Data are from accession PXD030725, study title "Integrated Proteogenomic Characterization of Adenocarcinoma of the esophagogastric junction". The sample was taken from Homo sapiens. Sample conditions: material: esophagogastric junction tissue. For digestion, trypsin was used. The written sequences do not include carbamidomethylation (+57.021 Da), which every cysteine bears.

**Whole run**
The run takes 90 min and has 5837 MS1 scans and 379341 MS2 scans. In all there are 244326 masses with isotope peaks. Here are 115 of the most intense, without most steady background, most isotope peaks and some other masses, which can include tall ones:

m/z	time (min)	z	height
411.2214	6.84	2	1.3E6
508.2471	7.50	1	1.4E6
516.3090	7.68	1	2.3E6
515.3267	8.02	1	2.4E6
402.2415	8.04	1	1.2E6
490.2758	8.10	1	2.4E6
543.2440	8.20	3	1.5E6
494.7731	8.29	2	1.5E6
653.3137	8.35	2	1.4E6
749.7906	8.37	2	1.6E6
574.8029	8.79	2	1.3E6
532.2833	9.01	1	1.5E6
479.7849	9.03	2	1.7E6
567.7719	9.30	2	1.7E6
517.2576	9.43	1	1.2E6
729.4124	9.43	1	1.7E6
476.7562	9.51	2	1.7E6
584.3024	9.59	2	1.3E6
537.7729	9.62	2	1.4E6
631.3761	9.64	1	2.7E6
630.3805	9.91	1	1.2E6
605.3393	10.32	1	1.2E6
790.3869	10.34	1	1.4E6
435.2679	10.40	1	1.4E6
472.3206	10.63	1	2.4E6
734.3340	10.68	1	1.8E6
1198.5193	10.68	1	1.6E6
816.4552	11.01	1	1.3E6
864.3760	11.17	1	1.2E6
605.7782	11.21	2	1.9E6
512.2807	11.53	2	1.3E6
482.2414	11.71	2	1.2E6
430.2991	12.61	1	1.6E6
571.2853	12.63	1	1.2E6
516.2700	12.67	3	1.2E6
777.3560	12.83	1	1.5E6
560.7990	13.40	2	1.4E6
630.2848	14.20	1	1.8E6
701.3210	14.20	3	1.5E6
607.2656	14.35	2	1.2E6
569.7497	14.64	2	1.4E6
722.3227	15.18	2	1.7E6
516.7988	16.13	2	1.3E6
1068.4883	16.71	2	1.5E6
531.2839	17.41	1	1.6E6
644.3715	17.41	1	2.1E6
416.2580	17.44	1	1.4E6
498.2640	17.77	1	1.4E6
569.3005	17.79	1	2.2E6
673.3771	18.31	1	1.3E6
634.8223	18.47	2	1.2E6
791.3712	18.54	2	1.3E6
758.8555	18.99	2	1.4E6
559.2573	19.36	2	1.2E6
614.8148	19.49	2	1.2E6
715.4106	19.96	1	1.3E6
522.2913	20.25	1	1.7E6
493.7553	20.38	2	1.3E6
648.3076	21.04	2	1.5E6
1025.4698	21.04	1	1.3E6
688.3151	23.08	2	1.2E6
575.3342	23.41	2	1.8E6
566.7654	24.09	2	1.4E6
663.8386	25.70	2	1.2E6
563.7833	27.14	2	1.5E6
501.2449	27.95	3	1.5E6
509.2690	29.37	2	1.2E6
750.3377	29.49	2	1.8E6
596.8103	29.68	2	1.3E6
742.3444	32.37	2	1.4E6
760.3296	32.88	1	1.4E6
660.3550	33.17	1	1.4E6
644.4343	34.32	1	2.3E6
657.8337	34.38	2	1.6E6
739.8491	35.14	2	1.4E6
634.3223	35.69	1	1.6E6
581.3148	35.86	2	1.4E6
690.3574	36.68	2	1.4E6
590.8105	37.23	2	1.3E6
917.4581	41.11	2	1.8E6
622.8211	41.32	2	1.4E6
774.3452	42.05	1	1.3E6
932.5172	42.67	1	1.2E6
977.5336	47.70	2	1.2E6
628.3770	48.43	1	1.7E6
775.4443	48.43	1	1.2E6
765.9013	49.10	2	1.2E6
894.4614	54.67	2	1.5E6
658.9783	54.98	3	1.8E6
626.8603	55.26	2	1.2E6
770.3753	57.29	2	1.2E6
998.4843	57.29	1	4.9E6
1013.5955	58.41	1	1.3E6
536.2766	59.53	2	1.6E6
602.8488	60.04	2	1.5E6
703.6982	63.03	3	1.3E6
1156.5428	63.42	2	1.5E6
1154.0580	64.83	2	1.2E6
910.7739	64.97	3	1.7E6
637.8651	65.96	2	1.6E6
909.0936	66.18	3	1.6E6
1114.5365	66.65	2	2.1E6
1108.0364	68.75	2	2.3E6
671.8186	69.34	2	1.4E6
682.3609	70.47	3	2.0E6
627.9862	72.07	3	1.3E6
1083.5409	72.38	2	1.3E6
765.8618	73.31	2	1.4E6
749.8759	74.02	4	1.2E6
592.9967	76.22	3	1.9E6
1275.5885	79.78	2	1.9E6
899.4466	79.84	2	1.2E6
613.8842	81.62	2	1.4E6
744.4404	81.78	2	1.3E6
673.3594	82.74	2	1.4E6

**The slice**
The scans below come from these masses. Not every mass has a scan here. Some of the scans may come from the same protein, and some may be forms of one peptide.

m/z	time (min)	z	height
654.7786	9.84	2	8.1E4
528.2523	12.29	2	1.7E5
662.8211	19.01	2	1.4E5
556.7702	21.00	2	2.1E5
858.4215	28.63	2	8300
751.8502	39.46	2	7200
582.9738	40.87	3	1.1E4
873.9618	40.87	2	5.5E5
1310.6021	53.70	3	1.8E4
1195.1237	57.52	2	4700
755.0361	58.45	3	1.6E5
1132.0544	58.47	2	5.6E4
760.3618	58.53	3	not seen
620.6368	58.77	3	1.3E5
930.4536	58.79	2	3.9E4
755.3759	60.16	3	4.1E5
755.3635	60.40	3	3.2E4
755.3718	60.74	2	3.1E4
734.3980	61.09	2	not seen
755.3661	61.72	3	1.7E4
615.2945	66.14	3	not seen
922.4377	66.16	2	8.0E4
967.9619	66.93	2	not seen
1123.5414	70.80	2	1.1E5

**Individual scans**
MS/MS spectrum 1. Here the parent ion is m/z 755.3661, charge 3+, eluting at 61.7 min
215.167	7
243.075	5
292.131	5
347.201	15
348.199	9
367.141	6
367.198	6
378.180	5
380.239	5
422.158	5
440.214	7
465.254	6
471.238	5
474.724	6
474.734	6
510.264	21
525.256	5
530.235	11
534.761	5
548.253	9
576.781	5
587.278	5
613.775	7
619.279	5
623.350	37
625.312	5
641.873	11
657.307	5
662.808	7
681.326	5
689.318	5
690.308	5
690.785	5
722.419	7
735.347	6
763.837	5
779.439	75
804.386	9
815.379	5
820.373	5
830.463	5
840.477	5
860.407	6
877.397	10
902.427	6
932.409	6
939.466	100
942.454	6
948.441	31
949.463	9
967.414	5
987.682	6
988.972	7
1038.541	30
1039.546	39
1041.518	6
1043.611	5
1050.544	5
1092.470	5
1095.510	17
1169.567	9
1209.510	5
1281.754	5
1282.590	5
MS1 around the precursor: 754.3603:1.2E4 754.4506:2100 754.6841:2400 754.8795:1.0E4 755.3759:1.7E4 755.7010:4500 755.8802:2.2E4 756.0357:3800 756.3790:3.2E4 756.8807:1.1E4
Call: QYKPSASN[Deamidated]AFMVCGVLYATR (85%) / Q[Deamidated]YKPSASNAFMVCGVLYATR (10%)
These differ only in where the modification sits.
Protein: Olfactomedin-4 (OLFM4, Q6UX06)
Assigned peaks (first sequence):
b(2)	292.131
y(3)	347.201
int FMV	378.180
b(9)^2	474.724
y(4)	510.264
b(10)^2	548.253
y(10)-NH3^2	576.781
b(5)-NH3	587.278
b(11)^2	613.775
y(5)	623.350
y(6)	722.419
y(7)	779.439
b(8)	877.397
y(8)	939.466
b(9)	948.441
y(9)	1038.541
b(10)	1095.510
y(10)	1169.567
b(11)-NH3	1209.510

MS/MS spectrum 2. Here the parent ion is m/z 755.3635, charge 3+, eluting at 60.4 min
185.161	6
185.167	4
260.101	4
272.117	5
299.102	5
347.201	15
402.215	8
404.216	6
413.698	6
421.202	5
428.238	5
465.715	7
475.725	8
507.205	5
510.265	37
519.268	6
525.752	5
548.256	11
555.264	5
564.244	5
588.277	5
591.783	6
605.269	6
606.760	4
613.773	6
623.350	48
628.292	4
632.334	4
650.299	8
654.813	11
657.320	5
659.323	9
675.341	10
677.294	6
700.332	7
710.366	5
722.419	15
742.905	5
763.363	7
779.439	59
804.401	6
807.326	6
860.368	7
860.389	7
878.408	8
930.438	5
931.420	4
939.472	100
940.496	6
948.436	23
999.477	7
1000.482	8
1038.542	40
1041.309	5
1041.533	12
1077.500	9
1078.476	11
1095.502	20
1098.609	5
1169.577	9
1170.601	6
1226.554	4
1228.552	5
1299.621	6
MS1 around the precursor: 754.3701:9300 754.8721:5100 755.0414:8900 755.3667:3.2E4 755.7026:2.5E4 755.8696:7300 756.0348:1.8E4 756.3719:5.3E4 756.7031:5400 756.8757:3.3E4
Same precursor as scan 1. Shared peaks include that scan's y(3), y(4), y(5), y(6), y(7), y(8), y(9) and y(10).
Call: QYKPSASN[Deamidated]AFMVCGVLYATR (85%) / Q[Deamidated]YKPSASNAFMVCGVLYATR (5%)
These differ only in where the modification sits.
Protein: Olfactomedin-4 (OLFM4, Q6UX06)
Assigned peaks (first sequence):
y(3)	347.201
b(3)-H2O	402.215
b(9)-H2O^2	465.715
y(4)	510.265
b(10)^2	548.256
b(11)-NH3^2	605.269
b(11)^2	613.773
y(5)	623.350
b(6)	675.341
y(6)	722.419
y(7)	779.439
b(8)-NH3	860.389
b(9)-H2O	930.438
b(9)-NH3	931.420
y(8)	939.472
b(9)	948.436
y(9)	1038.542
b(10)-H2O	1077.500
b(10)-NH3	1078.476
b(10)	1095.502
y(10)	1169.577
b(11)	1226.554
y(11)-NH3	1299.621

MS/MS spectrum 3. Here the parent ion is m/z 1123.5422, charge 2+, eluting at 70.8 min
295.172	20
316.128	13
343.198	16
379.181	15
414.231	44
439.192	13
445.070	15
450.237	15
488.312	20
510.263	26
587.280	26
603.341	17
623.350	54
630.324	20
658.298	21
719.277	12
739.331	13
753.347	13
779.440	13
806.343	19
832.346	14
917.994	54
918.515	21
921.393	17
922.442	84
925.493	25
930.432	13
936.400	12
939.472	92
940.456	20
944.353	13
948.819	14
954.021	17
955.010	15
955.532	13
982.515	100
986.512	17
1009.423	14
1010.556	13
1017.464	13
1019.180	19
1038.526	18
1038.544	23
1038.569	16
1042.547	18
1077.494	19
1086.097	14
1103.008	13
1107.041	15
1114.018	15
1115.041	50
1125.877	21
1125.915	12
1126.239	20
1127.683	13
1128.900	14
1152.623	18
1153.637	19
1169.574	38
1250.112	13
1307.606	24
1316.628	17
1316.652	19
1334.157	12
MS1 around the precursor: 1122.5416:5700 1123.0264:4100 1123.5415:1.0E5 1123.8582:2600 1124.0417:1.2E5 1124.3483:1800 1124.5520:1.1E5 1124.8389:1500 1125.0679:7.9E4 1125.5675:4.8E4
Against scan 2, this peptide measures about 18.00 Da lighter. Recurring here: scan 2's y(4), y(5), y(7), y(8), y(9) and y(10). Shifted by that mass: scan 2's b(9) to 930.432, b(10) to 1077.494.
Call: [Gln->pyro-Glu]-QYKPSASNAFMVCGVLYATR (90%)
Protein: Olfactomedin-4 (OLFM4, Q6UX06)
Assigned peaks:
y(4)	510.263
b(5)	587.280
y(5)	623.350
y(7)	779.440
y(17)^2	922.442
b(9)	930.432
y(8)	939.472
y(9)	1038.544
b(10)	1077.494
parent-NH3^2	1115.041
y(10)	1169.574
b(12)	1307.606
y(11)	1316.652

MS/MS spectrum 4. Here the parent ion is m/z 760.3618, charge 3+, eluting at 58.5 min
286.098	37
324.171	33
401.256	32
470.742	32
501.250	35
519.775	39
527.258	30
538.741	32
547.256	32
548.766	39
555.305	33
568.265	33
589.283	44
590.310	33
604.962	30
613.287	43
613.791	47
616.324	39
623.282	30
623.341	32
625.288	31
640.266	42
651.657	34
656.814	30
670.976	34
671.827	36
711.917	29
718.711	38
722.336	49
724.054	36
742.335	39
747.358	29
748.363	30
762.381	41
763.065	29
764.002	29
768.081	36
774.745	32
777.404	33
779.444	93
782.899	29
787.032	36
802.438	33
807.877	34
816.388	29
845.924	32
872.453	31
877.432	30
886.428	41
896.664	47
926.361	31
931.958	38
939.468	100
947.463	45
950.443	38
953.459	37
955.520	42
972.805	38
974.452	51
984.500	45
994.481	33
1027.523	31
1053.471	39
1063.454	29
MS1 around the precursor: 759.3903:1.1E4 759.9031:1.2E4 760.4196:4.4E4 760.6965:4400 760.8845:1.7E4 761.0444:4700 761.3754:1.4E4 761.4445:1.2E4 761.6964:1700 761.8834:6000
Against scan 1, this peptide measures about 14.99 Da heavier. Shared peaks include scan 1's y(5), y(7) and y(8).
Call: QYKPSASNAFM[Oxidation]VCGVLYATR (90%)
Protein: Olfactomedin-4 (OLFM4, Q6UX06)
Assigned peaks:
y(9)^2	519.775
y(5)	623.341
b(13)-NH3^2	742.335
b(7)	762.381
y(7)	779.444
y(8)	939.468
b(9)	947.463
y(18)^2	994.481

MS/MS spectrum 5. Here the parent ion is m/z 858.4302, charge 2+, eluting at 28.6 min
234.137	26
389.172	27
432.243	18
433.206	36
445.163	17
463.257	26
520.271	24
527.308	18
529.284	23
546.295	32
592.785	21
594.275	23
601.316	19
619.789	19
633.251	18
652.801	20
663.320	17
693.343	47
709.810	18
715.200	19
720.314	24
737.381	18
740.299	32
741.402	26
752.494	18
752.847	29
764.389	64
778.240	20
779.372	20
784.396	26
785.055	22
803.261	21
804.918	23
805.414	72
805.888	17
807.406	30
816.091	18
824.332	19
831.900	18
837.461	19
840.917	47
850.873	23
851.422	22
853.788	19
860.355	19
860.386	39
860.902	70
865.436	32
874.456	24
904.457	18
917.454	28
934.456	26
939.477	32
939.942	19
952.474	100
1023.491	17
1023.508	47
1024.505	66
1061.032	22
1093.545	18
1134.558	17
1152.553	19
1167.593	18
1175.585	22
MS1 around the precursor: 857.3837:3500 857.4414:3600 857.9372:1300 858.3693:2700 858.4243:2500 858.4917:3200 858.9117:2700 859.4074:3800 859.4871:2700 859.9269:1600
Call: VIYSTEASTGNM[Oxidation]VISK (75%) / none of these (25%)
Protein: Olfactomedin-4 (OLFM4, Q6UX06), if the peptide is right
Assigned peaks:
b(4)	463.257
b(5)-H2O	546.295
b(6)	693.343
b(7)	764.389
b(8)	851.422
y(8)	865.436
b(9)-H2O	934.456
b(9)	952.474
y(10)	1023.508
y(11)-H2O	1134.558
y(11)	1152.553

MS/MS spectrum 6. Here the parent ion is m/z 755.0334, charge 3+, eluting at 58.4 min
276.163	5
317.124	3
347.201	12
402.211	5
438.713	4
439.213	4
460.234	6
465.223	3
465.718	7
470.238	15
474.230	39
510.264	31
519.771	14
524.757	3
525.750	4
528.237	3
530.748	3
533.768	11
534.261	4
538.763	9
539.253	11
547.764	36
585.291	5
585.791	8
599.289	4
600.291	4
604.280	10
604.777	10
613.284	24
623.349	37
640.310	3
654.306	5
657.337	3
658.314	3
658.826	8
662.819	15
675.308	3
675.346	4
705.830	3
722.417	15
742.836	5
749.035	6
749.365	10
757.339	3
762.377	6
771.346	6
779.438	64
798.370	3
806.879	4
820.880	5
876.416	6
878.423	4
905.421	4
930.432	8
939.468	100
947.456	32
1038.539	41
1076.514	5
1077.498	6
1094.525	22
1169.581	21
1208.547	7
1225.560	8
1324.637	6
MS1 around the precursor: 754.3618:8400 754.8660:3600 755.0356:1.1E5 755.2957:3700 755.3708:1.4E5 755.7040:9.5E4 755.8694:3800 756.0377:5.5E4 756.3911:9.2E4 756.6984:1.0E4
Relative to scan 2, the neutral mass is about 0.99 Da lighter. The peaks in common include scan 2's y(3), y(4), y(5), y(6), y(7), y(8), y(9) and y(10). Moved by the same mass, divided by the ion's charge: scan 2's b(9) to 947.456, b(10) to 1094.525, b(10)^2 to 547.764, b(11) to 1225.560, b(11)^2 to 613.284.
Call: QYKPSASNAFMVCGVLYATR (99%)
Protein: Olfactomedin-4 (OLFM4, Q6UX06)
Assigned peaks:
y(2)	276.163
y(3)	347.201
b(3)-H2O	402.211
b(8)^2	438.713
b(8)^2 isotope	439.213
b(9)-H2O^2	465.223
b(9)-NH3^2	465.718
y(8)^2	470.238
b(9)^2	474.230
y(4)	510.264
y(9)^2	519.771
int PSASNA	528.237
b(10)-H2O^2	538.763
b(10)-NH3^2	539.253
b(10)^2	547.764
y(10)^2	585.291
y(10)^2 isotope	585.791
b(11)-H2O^2	604.280
b(11)-NH3^2	604.777
b(11)^2	613.284
y(5)	623.349
b(12)-NH3^2	654.306
b(6)-H2O	657.337
b(6)-NH3	658.314
y(11)^2	658.826
b(12)^2	662.819
b(6)	675.346
y(6)	722.417
b(13)^2	742.836
parent-H2O^3	749.035
parent-NH3^3	749.365
b(7)	762.377
b(14)^2	771.346
y(7)	779.438
b(15)^2	820.880
b(8)	876.416
b(9)-NH3	930.432
y(8)	939.468
b(9)	947.456
y(9)	1038.539
b(10)-H2O	1076.514
b(10)-NH3	1077.498
b(10)	1094.525
y(10)	1169.581
b(11)-NH3	1208.547
b(11)	1225.560
b(12)	1324.637

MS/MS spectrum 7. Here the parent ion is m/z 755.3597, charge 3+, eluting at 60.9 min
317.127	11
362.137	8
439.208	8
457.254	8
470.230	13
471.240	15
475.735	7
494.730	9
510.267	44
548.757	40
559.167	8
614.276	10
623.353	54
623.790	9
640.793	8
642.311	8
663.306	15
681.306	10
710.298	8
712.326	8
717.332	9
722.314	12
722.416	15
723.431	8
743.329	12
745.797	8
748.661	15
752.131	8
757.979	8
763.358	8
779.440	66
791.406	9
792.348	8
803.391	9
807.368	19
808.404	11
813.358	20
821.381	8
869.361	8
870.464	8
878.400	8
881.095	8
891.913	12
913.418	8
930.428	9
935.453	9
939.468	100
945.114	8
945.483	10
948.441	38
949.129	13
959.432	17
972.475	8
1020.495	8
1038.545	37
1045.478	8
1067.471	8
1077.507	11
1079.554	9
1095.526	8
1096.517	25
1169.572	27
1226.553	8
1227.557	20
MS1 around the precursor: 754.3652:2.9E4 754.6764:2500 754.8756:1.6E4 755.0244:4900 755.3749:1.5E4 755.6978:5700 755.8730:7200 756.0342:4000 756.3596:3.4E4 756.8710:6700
The same precursor as scan 2. A modification may sit on another residue here, which would move the fragments between the two sites. Recurring here: that scan's b(11), y(4), y(5), y(6), y(7), y(8), y(9) and y(10).
Call: Q[Deamidated]YKPSASNAFMVCGVLYATR (70%) / QYKPSASN[Deamidated]AFMVCGVLYATR (25%)
These differ only in where the modification sits.
Protein: Olfactomedin-4 (OLFM4, Q6UX06)
Assigned peaks (first sequence):
int VCG	317.127
b(8)^2	439.208
y(4)	510.267
y(5)	623.353
b(12)^2	663.306
y(6)	722.416
b(13)^2	743.329
b(7)	763.358
y(7)	779.440
b(15)^2	821.381
b(9)-H2O	930.428
y(8)	939.468
b(9)	948.441
b(17)^2	959.432
y(9)	1038.545
b(19)^2	1045.478
b(10)-H2O	1077.507
b(10)	1095.526
y(10)	1169.572
b(11)	1226.553

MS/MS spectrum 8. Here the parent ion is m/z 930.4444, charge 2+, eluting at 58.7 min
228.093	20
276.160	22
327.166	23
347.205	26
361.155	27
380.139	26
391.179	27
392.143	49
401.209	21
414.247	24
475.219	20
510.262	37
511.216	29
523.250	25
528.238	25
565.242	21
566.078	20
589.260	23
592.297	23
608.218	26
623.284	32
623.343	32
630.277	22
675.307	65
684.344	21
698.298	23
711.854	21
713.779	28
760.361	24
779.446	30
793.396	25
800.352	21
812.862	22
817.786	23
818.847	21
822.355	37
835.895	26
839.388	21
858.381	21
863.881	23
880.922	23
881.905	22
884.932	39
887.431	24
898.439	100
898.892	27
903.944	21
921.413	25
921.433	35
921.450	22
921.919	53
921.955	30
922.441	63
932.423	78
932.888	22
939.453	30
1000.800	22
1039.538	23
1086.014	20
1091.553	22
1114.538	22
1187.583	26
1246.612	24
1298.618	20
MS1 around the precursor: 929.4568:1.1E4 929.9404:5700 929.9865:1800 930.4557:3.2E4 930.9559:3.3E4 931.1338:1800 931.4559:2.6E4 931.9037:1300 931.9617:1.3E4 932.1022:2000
Relative to scan 6, this peptide measures about 403.20 Da lighter. The peaks in common include that scan's y(3), y(4), y(5) and y(7). Shifted by that mass: scan 6's b(11) to 822.355 (b(8) here), b(12) to 921.413 (b(9) here).
Call: PSASNAFM[Oxidation]VCGVLYATR (99%)
Protein: Olfactomedin-4 (OLFM4, Q6UX06)
Assigned peaks:
y(3)	347.205
y(4)	510.262
b(6)-NH3	511.216
b(6)	528.238
y(5)	623.343
b(7)	675.307
y(7)	779.446
b(8)	822.355
y(16)^2	881.905
parent-CH4SO^2	898.439
b(9)	921.413
parent-H2O^2	921.433
y(8)-H2O	921.450
parent-NH3^2	921.919
y(8)-NH3	922.441

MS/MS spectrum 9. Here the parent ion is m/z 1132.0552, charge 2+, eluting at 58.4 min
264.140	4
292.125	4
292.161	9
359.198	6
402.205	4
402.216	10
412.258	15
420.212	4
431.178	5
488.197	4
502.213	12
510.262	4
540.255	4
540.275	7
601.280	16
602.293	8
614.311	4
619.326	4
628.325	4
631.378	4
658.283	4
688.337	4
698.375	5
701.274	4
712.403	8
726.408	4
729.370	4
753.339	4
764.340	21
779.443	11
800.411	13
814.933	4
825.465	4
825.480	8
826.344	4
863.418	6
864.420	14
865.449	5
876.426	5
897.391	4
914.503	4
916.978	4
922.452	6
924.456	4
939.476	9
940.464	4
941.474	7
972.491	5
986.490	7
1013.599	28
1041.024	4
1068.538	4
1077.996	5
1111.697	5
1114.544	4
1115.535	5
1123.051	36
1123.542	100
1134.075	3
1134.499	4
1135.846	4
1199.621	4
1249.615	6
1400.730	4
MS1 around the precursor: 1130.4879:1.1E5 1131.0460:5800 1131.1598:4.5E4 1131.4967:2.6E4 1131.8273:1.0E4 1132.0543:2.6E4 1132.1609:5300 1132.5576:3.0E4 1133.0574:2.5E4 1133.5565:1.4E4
Same neutral mass as scan 6, in a different charge state and at about the same time. Recurring here: scan 6's b(8), y(4), y(7) and y(8).
Call: QYKPSASNAFMVCGVLYATR (90%)
Protein: Olfactomedin-4 (OLFM4, Q6UX06)
Assigned peaks:
a(2)	264.140
b(2)	292.125
b(3)-H2O	402.216
y(4)	510.262
y(7)	779.443
b(8)	876.426
y(17)^2	922.452
y(8)	939.476
y(18)^2	986.490
parent-H2O^2	1123.051
parent-NH3^2	1123.542

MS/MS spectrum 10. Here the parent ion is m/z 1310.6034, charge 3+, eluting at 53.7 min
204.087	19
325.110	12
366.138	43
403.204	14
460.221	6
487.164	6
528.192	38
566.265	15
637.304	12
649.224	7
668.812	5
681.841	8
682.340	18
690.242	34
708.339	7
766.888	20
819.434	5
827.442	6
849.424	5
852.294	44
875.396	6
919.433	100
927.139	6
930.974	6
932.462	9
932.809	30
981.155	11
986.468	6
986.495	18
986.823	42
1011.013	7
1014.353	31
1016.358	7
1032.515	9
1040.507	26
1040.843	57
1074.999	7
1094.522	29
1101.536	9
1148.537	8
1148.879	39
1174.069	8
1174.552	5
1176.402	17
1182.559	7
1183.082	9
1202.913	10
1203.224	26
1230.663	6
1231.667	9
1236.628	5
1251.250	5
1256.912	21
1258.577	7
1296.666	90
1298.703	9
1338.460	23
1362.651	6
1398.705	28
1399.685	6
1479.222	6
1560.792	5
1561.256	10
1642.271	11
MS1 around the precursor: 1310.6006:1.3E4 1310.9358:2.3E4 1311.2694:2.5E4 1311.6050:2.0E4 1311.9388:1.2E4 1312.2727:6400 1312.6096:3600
Call: VN[Glycan:HexNAc2Hex7]LTTNTIAVTQTLPNAAYNNR (90%)
Protein: Olfactomedin-4 (OLFM4, Q6UX06)
Assigned peaks:
oxonium HexNAc	204.087
oxonium HexHexNAc	366.138
y(3)	403.204
y(8)^2	460.221
oxonium Hex2HexNAc	528.192
y(4)	566.265
y(5)	637.304
y(12)^2	681.841
y(6)	708.339
y(14)^2	766.888
y(8)	919.433
y(17)^2	930.974
Y2^3	932.462
Y3^3	986.495
Y3^3 isotope	986.823
y(9)	1032.515
Y4^3	1040.507
Y4^3 isotope	1040.843
Y5^3	1094.522
Y1^2	1296.666
y(12)	1362.651
Y3^2	1479.222

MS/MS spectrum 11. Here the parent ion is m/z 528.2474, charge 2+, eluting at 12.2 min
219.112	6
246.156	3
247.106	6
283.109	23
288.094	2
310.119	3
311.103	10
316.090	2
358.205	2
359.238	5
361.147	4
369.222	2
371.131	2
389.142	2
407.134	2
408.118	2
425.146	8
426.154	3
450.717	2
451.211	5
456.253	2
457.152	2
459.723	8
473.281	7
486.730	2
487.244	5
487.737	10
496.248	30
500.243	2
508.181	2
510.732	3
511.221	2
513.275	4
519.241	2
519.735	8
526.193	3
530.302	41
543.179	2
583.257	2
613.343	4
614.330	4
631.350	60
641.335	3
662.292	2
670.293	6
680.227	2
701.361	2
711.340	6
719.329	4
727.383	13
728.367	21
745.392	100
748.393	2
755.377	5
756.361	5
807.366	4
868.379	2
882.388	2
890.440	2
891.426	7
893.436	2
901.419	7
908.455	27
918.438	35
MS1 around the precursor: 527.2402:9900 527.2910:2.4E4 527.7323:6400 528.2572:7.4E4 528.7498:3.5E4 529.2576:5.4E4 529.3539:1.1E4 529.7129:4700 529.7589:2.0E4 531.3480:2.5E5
Call: M[Oxidation]YNTGNIAR (99%)
Protein: Olfactomedin-4 (OLFM4, Q6UX06)
Assigned peaks:
y(2)	246.156
b(2)-CH4SO	247.106
a(2)	283.109
b(2)	311.103
y(3)	359.238
b(3)-CH4SO	361.147
b(3)-H2O	407.134
b(3)-NH3	408.118
b(3)	425.146
y(4)-NH3	456.253
y(4)	473.281
parent-CH4SO^2	496.248
b(4)-H2O	508.181
y(5)-NH3	513.275
parent-H2O^2	519.241
parent-NH3^2	519.735
b(4)	526.193
y(5)	530.302
y(6)-H2O	613.343
y(6)	631.350
b(6)-NH3	680.227
y(7)-H2O	727.383
y(7)-NH3	728.367
y(7)	745.392
y(8)-H2O	890.440
y(8)-NH3	891.426
y(8)	908.455

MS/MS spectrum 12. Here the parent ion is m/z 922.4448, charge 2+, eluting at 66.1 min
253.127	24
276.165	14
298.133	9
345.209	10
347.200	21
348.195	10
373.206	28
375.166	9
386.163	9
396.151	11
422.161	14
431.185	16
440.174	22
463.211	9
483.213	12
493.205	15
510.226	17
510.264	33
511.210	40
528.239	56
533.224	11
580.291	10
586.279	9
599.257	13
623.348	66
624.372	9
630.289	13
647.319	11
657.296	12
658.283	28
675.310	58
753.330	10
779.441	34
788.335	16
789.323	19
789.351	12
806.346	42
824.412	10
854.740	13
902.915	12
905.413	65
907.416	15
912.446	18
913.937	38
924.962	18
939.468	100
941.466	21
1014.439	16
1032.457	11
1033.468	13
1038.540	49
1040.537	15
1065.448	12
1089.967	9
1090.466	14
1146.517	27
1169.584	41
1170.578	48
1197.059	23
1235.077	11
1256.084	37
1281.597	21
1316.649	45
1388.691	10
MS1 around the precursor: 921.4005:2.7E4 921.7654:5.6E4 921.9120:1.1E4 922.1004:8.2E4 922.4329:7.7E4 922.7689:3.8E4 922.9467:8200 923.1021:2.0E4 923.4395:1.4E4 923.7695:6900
Relative to scan 8, this peptide measures about 16.00 Da lighter. The peaks in common include scan 8's b(6), b(7), y(3), y(4), y(5) and y(7). Moved by the same mass: scan 8's b(8) to 806.346, b(9) to 905.413.
Call: PSASNAFMVCGVLYATR (99%)
Protein: Olfactomedin-4 (OLFM4, Q6UX06)
Assigned peaks:
y(2)	276.165
y(3)	347.200
b(5)-NH3	440.174
b(6)-H2O	510.226
y(4)	510.264
b(6)-NH3	511.210
b(6)	528.239
y(5)	623.348
b(7)-H2O	657.296
b(7)-NH3	658.283
b(7)	675.310
y(7)	779.441
b(8)-H2O	788.335
b(8)-NH3	789.323
b(8)	806.346
b(9)	905.413
parent-NH3^2	913.937
y(8)	939.468
y(9)	1038.540
b(10)	1065.448
y(10)	1169.584
y(10) isotope	1170.578
y(11)	1316.649

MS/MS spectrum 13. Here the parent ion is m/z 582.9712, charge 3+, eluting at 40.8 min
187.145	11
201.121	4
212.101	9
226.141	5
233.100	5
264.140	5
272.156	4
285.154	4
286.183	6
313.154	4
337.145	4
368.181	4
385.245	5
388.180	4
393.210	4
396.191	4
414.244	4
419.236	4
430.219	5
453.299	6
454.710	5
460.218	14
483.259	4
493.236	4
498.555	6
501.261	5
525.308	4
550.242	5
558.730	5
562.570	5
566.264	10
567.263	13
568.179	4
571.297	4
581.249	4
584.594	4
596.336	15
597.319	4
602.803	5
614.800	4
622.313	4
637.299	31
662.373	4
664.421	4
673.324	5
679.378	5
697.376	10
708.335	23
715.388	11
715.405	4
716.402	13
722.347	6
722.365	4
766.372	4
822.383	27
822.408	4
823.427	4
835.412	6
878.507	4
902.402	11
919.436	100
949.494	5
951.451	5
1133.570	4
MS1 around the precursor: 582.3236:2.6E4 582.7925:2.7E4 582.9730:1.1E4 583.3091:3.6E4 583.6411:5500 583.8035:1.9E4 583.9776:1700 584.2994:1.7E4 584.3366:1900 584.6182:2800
Call: TIAVTQTLPNAAYNNR (99%)
Protein: Olfactomedin-4 (OLFM4, Q6UX06)
Assigned peaks:
a(2)	187.145
int VT	201.121
int PN	212.101
b(4)	385.245
y(8)^2	460.218
y(4)	566.264
b(6)-H2O	596.336
b(6)-NH3	597.319
y(11)-H2O^2	622.313
y(5)	637.299
y(12)-NH3^2	673.324
b(7)-H2O	697.376
y(6)	708.335
b(7)	715.405
y(13)-H2O^2	722.365
y(7)	822.383
y(15)^2	823.427
y(8)-NH3	902.402
y(8)	919.436
y(10)	1133.570

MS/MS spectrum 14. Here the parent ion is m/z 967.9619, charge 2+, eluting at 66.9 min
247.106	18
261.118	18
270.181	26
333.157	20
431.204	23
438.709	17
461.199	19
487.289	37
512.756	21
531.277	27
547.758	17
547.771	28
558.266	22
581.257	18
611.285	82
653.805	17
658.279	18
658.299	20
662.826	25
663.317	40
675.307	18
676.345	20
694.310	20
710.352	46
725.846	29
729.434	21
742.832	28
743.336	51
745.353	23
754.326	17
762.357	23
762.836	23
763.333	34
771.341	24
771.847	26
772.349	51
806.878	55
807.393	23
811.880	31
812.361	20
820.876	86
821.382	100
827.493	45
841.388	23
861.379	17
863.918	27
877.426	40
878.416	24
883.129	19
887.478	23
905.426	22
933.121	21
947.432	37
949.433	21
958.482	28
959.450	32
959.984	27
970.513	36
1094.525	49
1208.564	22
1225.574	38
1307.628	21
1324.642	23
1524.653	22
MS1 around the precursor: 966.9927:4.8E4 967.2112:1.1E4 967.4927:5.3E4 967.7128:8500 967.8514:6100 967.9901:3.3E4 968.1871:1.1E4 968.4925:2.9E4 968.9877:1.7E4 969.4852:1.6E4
Against scan 6, the neutral mass is about 328.17 Da lighter. The peaks in common include that scan's b(10), b(10)^2, b(11), b(12), b(12)^2, b(13)^2, b(14)^2 and b(15)^2. Moved by the same mass: scan 6's y(8) to 611.285 (y(5) here).
Call: QYKPSASNAFMVCGVLY (99%)
Protein: Olfactomedin-4 (OLFM4, Q6UX06)
Assigned peaks:
int GVL	270.181
int NAF	333.157
b(8)^2	438.709
b(10)^2	547.771
y(5)	611.285
b(12)-H2O^2	653.805
b(12)^2	662.826
y(6)	710.352
b(13)^2	742.832
b(7)-NH3	745.353
b(14)-H2O^2	762.357
b(14)-NH3^2	762.836
b(14)-NH3^2 isotope	763.333
b(14)^2	771.341
b(14)^2 isotope	771.847
b(15)-H2O^2	811.880
b(15)-NH3^2	812.361
b(15)^2	820.876
b(15)^2 isotope	821.382
y(7)	841.388
b(16)^2	877.426
parent-NH3^2	959.450
b(10)	1094.525
b(11)-NH3	1208.564
b(11)	1225.574
b(12)-NH3	1307.628
b(12)	1324.642
b(14)-NH3	1524.653

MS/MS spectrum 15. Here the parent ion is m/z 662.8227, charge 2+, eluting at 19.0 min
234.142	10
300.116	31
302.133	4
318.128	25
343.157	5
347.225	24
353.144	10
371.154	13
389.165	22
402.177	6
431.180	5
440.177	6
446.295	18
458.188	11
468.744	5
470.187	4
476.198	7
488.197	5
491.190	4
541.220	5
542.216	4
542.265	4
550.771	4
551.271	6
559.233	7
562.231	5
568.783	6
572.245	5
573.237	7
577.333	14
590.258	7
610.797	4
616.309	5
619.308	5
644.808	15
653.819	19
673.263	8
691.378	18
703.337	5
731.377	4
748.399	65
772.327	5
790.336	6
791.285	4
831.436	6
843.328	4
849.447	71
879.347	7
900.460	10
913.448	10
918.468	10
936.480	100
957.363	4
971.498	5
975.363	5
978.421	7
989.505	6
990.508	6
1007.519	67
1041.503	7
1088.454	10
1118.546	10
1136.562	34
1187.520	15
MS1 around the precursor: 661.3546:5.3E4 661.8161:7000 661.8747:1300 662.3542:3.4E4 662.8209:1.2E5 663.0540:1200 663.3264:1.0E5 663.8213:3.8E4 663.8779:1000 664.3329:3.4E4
Call: STEASTGNMVISK (99%)
Protein: Olfactomedin-4 (OLFM4, Q6UX06)
Assigned peaks:
y(2)	234.142
b(3)-H2O	300.116
int TEA	302.133
b(3)	318.128
y(3)	347.225
b(4)-H2O	371.154
b(4)	389.165
int GNMV	402.177
y(4)	446.295
b(5)-H2O	458.188
y(9)^2	468.744
b(5)	476.198
b(6)-H2O	559.233
y(11)^2	568.783
y(5)	577.333
y(12)-NH3^2	610.797
y(12)^2	619.308
parent-H2O^2	653.819
y(6)	691.378
y(7)-NH3	731.377
y(7)	748.399
y(8)-H2O	831.436
y(8)	849.447
b(9)	879.347
y(9)-H2O	918.468
y(9)	936.480
b(10)	978.421
y(10)-H2O	989.505
y(10)-H2O isotope	990.508
y(10)	1007.519
y(11)-H2O	1118.546
y(11)	1136.562

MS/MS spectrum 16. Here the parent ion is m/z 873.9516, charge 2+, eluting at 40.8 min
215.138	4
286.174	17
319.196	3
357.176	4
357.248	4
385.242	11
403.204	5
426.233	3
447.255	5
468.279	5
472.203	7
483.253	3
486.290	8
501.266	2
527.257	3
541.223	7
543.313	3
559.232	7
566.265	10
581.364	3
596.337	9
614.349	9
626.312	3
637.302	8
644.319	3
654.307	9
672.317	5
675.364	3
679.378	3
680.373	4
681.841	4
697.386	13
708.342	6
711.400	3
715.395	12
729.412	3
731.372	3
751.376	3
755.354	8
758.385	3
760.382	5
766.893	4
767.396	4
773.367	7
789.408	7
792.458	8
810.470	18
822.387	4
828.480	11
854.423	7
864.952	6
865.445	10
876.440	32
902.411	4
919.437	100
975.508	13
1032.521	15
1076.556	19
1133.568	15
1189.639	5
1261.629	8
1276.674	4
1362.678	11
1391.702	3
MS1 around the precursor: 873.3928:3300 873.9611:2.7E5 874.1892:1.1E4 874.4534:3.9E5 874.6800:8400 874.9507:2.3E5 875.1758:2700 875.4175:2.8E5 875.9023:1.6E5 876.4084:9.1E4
Same neutral mass as scan 13, at another charge and at about the same time. The peaks in common include scan 13's b(4), b(7), y(4), y(5), y(6), y(7), y(8) and y(10).
Call: TIAVTQTLPNAAYNNR (99%)
Protein: Olfactomedin-4 (OLFM4, Q6UX06)
Assigned peaks:
b(2)	215.138
b(3)	286.174
a(4)	357.248
b(4)	385.242
y(3)	403.204
int TLPN	426.233
b(5)-H2O	468.279
b(5)	486.290
y(4)	566.265
b(6)-H2O	596.337
b(6)	614.349
y(5)	637.302
y(12)^2	681.841
b(7)-H2O	697.386
y(6)	708.342
b(7)	715.395
y(13)^2	731.372
y(14)-NH3^2	758.385
y(14)^2	766.893
y(14)^2 isotope	767.396
b(8)-H2O	810.470
y(7)	822.387
b(8)	828.480
parent-H2O^2	864.952
parent-NH3^2	865.445
y(8)-NH3	902.411
y(8)	919.437
y(9)	1032.521
y(10)	1133.568
y(11)	1261.629
y(12)	1362.678

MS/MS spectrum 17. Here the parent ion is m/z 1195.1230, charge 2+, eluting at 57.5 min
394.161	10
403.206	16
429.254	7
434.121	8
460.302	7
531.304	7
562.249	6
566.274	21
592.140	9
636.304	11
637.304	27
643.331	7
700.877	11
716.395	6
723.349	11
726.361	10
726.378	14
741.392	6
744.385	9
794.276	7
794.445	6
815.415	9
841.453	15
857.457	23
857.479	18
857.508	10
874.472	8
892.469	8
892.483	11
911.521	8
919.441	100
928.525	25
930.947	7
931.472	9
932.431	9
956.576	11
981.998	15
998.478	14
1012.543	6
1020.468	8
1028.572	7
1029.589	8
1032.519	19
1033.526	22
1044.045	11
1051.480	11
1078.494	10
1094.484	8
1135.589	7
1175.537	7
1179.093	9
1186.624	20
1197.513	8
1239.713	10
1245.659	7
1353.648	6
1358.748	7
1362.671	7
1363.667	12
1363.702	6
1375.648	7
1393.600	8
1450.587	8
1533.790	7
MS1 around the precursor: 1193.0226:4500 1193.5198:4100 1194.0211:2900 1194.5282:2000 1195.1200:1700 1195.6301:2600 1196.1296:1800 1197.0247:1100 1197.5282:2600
Compared with scan 13, the neutral mass is about 642.34 Da heavier. The peaks in common include that scan's y(4), y(5) and y(8).
Call: VNLTTNTIAVTQTLPNAAYNNR (90%)
Protein: Olfactomedin-4 (OLFM4, Q6UX06)
Assigned peaks:
y(3)	403.206
y(4)	566.274
y(5)	637.304
b(6)	643.331
a(7)	716.395
b(7)-H2O	726.378
b(7)	744.385
b(8)	857.479
y(8)	919.441
b(9)	928.525
y(9)	1032.519
y(9) isotope	1033.526
parent-NH3^2	1186.624
y(12)	1362.671

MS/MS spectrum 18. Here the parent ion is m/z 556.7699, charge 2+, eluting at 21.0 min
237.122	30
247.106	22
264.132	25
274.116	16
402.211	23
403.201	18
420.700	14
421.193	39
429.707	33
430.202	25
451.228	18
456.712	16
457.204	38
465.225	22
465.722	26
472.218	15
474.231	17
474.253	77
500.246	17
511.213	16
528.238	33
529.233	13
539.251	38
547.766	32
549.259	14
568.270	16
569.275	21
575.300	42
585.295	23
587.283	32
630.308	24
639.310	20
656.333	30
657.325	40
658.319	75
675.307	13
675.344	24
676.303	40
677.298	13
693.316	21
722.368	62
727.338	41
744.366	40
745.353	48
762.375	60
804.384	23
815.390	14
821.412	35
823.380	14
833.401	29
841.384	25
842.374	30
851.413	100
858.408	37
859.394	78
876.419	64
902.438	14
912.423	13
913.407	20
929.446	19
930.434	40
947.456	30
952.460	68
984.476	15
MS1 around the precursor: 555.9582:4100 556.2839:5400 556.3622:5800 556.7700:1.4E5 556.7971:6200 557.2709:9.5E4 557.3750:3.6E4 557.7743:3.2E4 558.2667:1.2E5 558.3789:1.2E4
Compared with scan 6, this peptide measures about 1150.55 Da lighter. Shared peaks include that scan's b(6), b(7), b(8), b(9) and b(9)^2.
Call: QYKPSASNAF (99%)
Protein: Olfactomedin-4 (OLFM4, Q6UX06)
Assigned peaks:
y(2)	237.122
a(2)	264.132
b(2)-H2O	274.116
b(3)-H2O	402.211
b(3)-NH3	403.201
b(8)-H2O^2	429.707
b(8)-NH3^2	430.202
int PSASN	457.204
b(9)-H2O^2	465.225
b(9)-NH3^2	465.722
b(9)^2	474.231
b(4)-NH3	500.246
int PSASNA	528.238
parent-H2O^2	547.766
b(5)-NH3	587.283
b(6)-NH3	658.319
y(7)-H2O	675.307
b(6)	675.344
y(7)	693.316
b(7)-H2O	744.366
b(7)-NH3	745.353
b(7)	762.375
y(8)-NH3	804.384
y(8)	821.412
b(8)-H2O	858.408
b(8)-NH3	859.394
b(8)	876.419
b(9)-H2O	929.446
b(9)-NH3	930.434
b(9)	947.456
y(9)	984.476

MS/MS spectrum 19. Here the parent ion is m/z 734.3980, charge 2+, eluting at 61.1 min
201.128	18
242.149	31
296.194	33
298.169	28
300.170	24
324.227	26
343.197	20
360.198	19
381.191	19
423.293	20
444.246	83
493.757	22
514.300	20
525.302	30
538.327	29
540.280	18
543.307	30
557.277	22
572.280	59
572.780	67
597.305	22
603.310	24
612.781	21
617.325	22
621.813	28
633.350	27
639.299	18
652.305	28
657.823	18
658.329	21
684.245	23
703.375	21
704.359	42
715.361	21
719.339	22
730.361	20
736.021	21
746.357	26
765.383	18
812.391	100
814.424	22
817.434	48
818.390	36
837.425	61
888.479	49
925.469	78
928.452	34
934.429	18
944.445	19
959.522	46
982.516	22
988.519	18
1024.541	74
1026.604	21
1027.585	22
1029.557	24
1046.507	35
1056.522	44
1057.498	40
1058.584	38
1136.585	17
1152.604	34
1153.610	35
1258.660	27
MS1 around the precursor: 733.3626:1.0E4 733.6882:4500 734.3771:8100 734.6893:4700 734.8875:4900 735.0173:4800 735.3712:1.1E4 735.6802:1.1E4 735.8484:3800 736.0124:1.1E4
Call: TTLQVLNTWYTK (99%)
Protein: Olfactomedin-4 (OLFM4, Q6UX06)
Assigned peaks:
int TLQ	343.197
b(4)	444.246
b(5)-H2O	525.302
b(5)	543.307
y(4)	597.305
y(10)^2	633.350
y(6)	812.391
y(7)	925.469
y(8)	1024.541
y(9)	1152.604
y(9) isotope	1153.610

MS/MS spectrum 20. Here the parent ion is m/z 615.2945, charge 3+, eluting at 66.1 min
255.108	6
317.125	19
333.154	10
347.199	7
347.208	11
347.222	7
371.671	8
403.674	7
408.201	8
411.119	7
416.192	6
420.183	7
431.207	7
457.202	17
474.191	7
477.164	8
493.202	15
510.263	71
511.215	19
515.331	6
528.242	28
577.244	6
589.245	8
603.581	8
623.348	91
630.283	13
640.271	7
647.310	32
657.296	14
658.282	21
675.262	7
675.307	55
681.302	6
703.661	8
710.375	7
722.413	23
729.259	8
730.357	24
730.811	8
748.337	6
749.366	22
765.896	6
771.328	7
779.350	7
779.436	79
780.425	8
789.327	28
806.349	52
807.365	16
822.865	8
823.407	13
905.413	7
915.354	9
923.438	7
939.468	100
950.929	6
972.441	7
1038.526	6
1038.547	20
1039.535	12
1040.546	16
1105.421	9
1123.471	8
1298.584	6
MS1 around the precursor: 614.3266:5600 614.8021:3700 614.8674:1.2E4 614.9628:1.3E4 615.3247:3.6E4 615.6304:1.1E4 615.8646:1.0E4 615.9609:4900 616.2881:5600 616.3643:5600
Same neutral mass as scan 12, in a different charge state and at about the same time. Recurring here: scan 12's b(7), b(8), b(9), y(4), y(5), y(7), y(8) and y(9).
Call: PSASNAFMVCGVLYATR (99%)
Protein: Olfactomedin-4 (OLFM4, Q6UX06)
Assigned peaks:
int VCG	317.125
int NAF	333.154
int VCGV	416.192
int SNAF	420.183
b(5)	457.202
y(4)	510.263
b(6)-NH3	511.215
b(6)	528.242
y(5)	623.348
a(7)	647.310
b(7)-H2O	657.296
b(7)-NH3	658.282
b(7)	675.307
y(6)	722.413
y(7)	779.436
b(8)-NH3	789.327
b(8)	806.349
b(9)	905.413
y(8)	939.468
y(9)	1038.547

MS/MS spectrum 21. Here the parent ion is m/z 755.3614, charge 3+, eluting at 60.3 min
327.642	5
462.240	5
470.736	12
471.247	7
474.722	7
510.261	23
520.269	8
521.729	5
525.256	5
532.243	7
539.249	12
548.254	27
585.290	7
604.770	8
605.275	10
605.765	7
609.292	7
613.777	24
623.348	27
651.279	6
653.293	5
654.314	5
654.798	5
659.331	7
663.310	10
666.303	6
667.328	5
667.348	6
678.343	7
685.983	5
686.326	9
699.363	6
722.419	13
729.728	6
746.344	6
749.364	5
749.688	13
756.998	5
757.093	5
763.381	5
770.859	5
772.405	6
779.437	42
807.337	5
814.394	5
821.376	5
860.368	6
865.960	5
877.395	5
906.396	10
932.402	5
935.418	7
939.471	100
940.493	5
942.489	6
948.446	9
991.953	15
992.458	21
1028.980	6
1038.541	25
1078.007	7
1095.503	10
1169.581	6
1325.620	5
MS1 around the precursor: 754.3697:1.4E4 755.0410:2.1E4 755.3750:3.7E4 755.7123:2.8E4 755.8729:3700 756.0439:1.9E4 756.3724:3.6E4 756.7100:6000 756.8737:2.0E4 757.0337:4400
Same precursor as scan 2 and at about the same time. The peaks in common include that scan's b(11)^2, y(4), y(5), y(6), y(7), y(8), y(9) and y(10).
Call: QYKPSASN[Deamidated]AFMVCGVLYATR (60%) / Q[Deamidated]YKPSASNAFMVCGVLYATR (20%) / none of these (20%)
These differ only in where the modification sits.
Protein: Olfactomedin-4 (OLFM4, Q6UX06), if the peptide is right
Assigned peaks (first sequence):
b(9)^2	474.722
y(4)	510.261
b(10)-H2O^2	539.249
b(10)^2	548.254
y(10)^2	585.290
b(11)-H2O^2	604.770
b(11)-NH3^2	605.275
b(11)^2	613.777
y(5)	623.348
b(12)-H2O^2	654.314
b(12)-NH3^2	654.798
b(12)^2	663.310
y(6)	722.419
parent-H2O^3	749.364
parent-NH3^3	749.688
y(7)	779.437
b(15)^2	821.376
b(8)-NH3	860.368
b(8)	877.395
y(8)	939.471
b(9)	948.446
y(9)	1038.541
b(10)	1095.503
y(10)	1169.581
b(12)	1325.620

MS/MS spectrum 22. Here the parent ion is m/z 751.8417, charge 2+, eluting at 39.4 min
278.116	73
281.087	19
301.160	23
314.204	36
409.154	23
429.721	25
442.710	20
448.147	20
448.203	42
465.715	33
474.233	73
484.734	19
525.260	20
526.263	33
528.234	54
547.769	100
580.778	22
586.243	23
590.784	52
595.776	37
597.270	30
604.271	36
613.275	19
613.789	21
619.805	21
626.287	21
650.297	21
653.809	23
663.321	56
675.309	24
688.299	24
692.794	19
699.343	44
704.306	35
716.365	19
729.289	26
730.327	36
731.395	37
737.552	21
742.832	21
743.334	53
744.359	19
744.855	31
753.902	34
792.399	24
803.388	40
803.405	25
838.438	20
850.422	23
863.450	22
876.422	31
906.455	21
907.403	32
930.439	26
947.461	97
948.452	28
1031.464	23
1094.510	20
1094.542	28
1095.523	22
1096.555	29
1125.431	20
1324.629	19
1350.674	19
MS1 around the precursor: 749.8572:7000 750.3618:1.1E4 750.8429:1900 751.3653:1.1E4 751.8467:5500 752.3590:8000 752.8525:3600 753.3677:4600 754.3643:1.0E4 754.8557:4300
Against scan 18, this peptide measures about 390.14 Da heavier. Shared peaks include that scan's b(8), b(9) and b(9)^2.
Call: QYKPSASNAFMVC (50%) / none of these (50%)
Protein: Olfactomedin-4 (OLFM4, Q6UX06), if the peptide is right
Assigned peaks:
y(2)	278.116
y(3)	409.154
b(9)-NH3^2	465.715
b(9)^2	474.233
b(10)^2	547.769
y(11)-H2O^2	597.270
b(11)-H2O^2	604.271
b(11)^2	613.275
b(12)-H2O^2	653.809
parent-H2O^2	742.832
parent-NH3^2	743.334
b(7)-H2O	744.359
b(8)	876.422
b(9)-NH3	930.439
b(9)	947.461
b(10)	1094.542
b(12)	1324.629

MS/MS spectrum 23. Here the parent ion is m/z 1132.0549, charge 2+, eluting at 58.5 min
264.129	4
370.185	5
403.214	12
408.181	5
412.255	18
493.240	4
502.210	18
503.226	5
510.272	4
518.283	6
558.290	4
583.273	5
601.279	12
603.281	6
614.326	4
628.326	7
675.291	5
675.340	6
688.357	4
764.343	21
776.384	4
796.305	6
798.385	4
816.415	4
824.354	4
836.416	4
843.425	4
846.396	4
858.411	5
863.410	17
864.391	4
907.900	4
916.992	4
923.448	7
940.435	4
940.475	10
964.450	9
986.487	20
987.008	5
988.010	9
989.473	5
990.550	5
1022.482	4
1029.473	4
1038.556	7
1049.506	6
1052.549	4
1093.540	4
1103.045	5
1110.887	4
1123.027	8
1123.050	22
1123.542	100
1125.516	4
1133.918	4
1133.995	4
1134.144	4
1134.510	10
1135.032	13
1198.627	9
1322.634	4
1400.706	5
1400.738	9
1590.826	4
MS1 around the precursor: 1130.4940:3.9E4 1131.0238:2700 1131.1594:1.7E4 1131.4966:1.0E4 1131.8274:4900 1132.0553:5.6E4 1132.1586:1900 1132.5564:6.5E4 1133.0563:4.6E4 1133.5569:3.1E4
The same neutral mass as scan 6, at another charge and at about the same time. The peaks in common include that scan's b(6), y(4) and y(9).
Call: QYKPSASNAFMVCGVLYATR (60%) / none of these (40%)
Protein: Olfactomedin-4 (OLFM4, Q6UX06), if the peptide is right
Assigned peaks:
a(2)	264.129
y(4)-NH3	493.240
y(4)	510.272
b(6)	675.340
b(8)-H2O	858.411
y(18)^2	986.487
y(9)	1038.556
parent-H2O^2	1123.050
parent-NH3^2	1123.542

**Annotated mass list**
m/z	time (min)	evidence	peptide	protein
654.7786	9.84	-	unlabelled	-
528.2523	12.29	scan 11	M[Oxidation]YNTGNIAR	OLFM4
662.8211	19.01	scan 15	STEASTGNMVISK	OLFM4
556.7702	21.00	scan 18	QYKPSASNAF	OLFM4
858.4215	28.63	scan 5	VIYSTEASTGNM[Oxidation]VISK (uncertain)	OLFM4, if the peptide is right
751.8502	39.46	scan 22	QYKPSASNAFMVC (uncertain)	OLFM4, if the peptide is right
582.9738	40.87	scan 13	TIAVTQTLPNAAYNNR	OLFM4
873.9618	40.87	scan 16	TIAVTQTLPNAAYNNR	OLFM4
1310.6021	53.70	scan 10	VN[Glycan:HexNAc2Hex7]LTTNTIAVTQTLPNAAYNNR	OLFM4
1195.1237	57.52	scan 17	VNLTTNTIAVTQTLPNAAYNNR	OLFM4
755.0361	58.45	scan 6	QYKPSASNAFMVCGVLYATR	OLFM4
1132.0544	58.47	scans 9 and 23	QYKPSASNAFMVCGVLYATR	OLFM4
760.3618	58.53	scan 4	QYKPSASNAFM[Oxidation]VCGVLYATR	OLFM4
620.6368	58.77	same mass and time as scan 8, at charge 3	PSASNAFM[Oxidation]VCGVLYATR	OLFM4
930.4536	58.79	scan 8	PSASNAFM[Oxidation]VCGVLYATR	OLFM4
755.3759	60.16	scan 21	QYKPSASN[Deamidated]AFMVCGVLYATR (uncertain)	OLFM4, if the peptide is right
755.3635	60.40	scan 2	QYKPSASN[Deamidated]AFMVCGVLYATR (site uncertain)	OLFM4
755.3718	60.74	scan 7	Q[Deamidated]YKPSASNAFMVCGVLYATR (site uncertain)	OLFM4
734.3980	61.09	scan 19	TTLQVLNTWYTK	OLFM4
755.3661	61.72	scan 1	QYKPSASN[Deamidated]AFMVCGVLYATR (site uncertain)	OLFM4
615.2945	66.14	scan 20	PSASNAFMVCGVLYATR	OLFM4
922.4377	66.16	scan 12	PSASNAFMVCGVLYATR	OLFM4
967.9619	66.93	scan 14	QYKPSASNAFMVCGVLY	OLFM4
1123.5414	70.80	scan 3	[Gln->pyro-Glu]-QYKPSASNAFMVCGVLYATR	OLFM4

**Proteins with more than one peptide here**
- Scans 1, 2, 3, 4, 6, 7, 8, 9, 10, 11, 12, 13, 14, 15, 16, 17, 18, 19 and 20: 9 peptides of Olfactomedin-4 (OLFM4, Q6UX06). These scans cover residues 342-372, 397-409 and 413-444 of its 510 residues. Scans 5, 21, 22 and 23 may belong here too.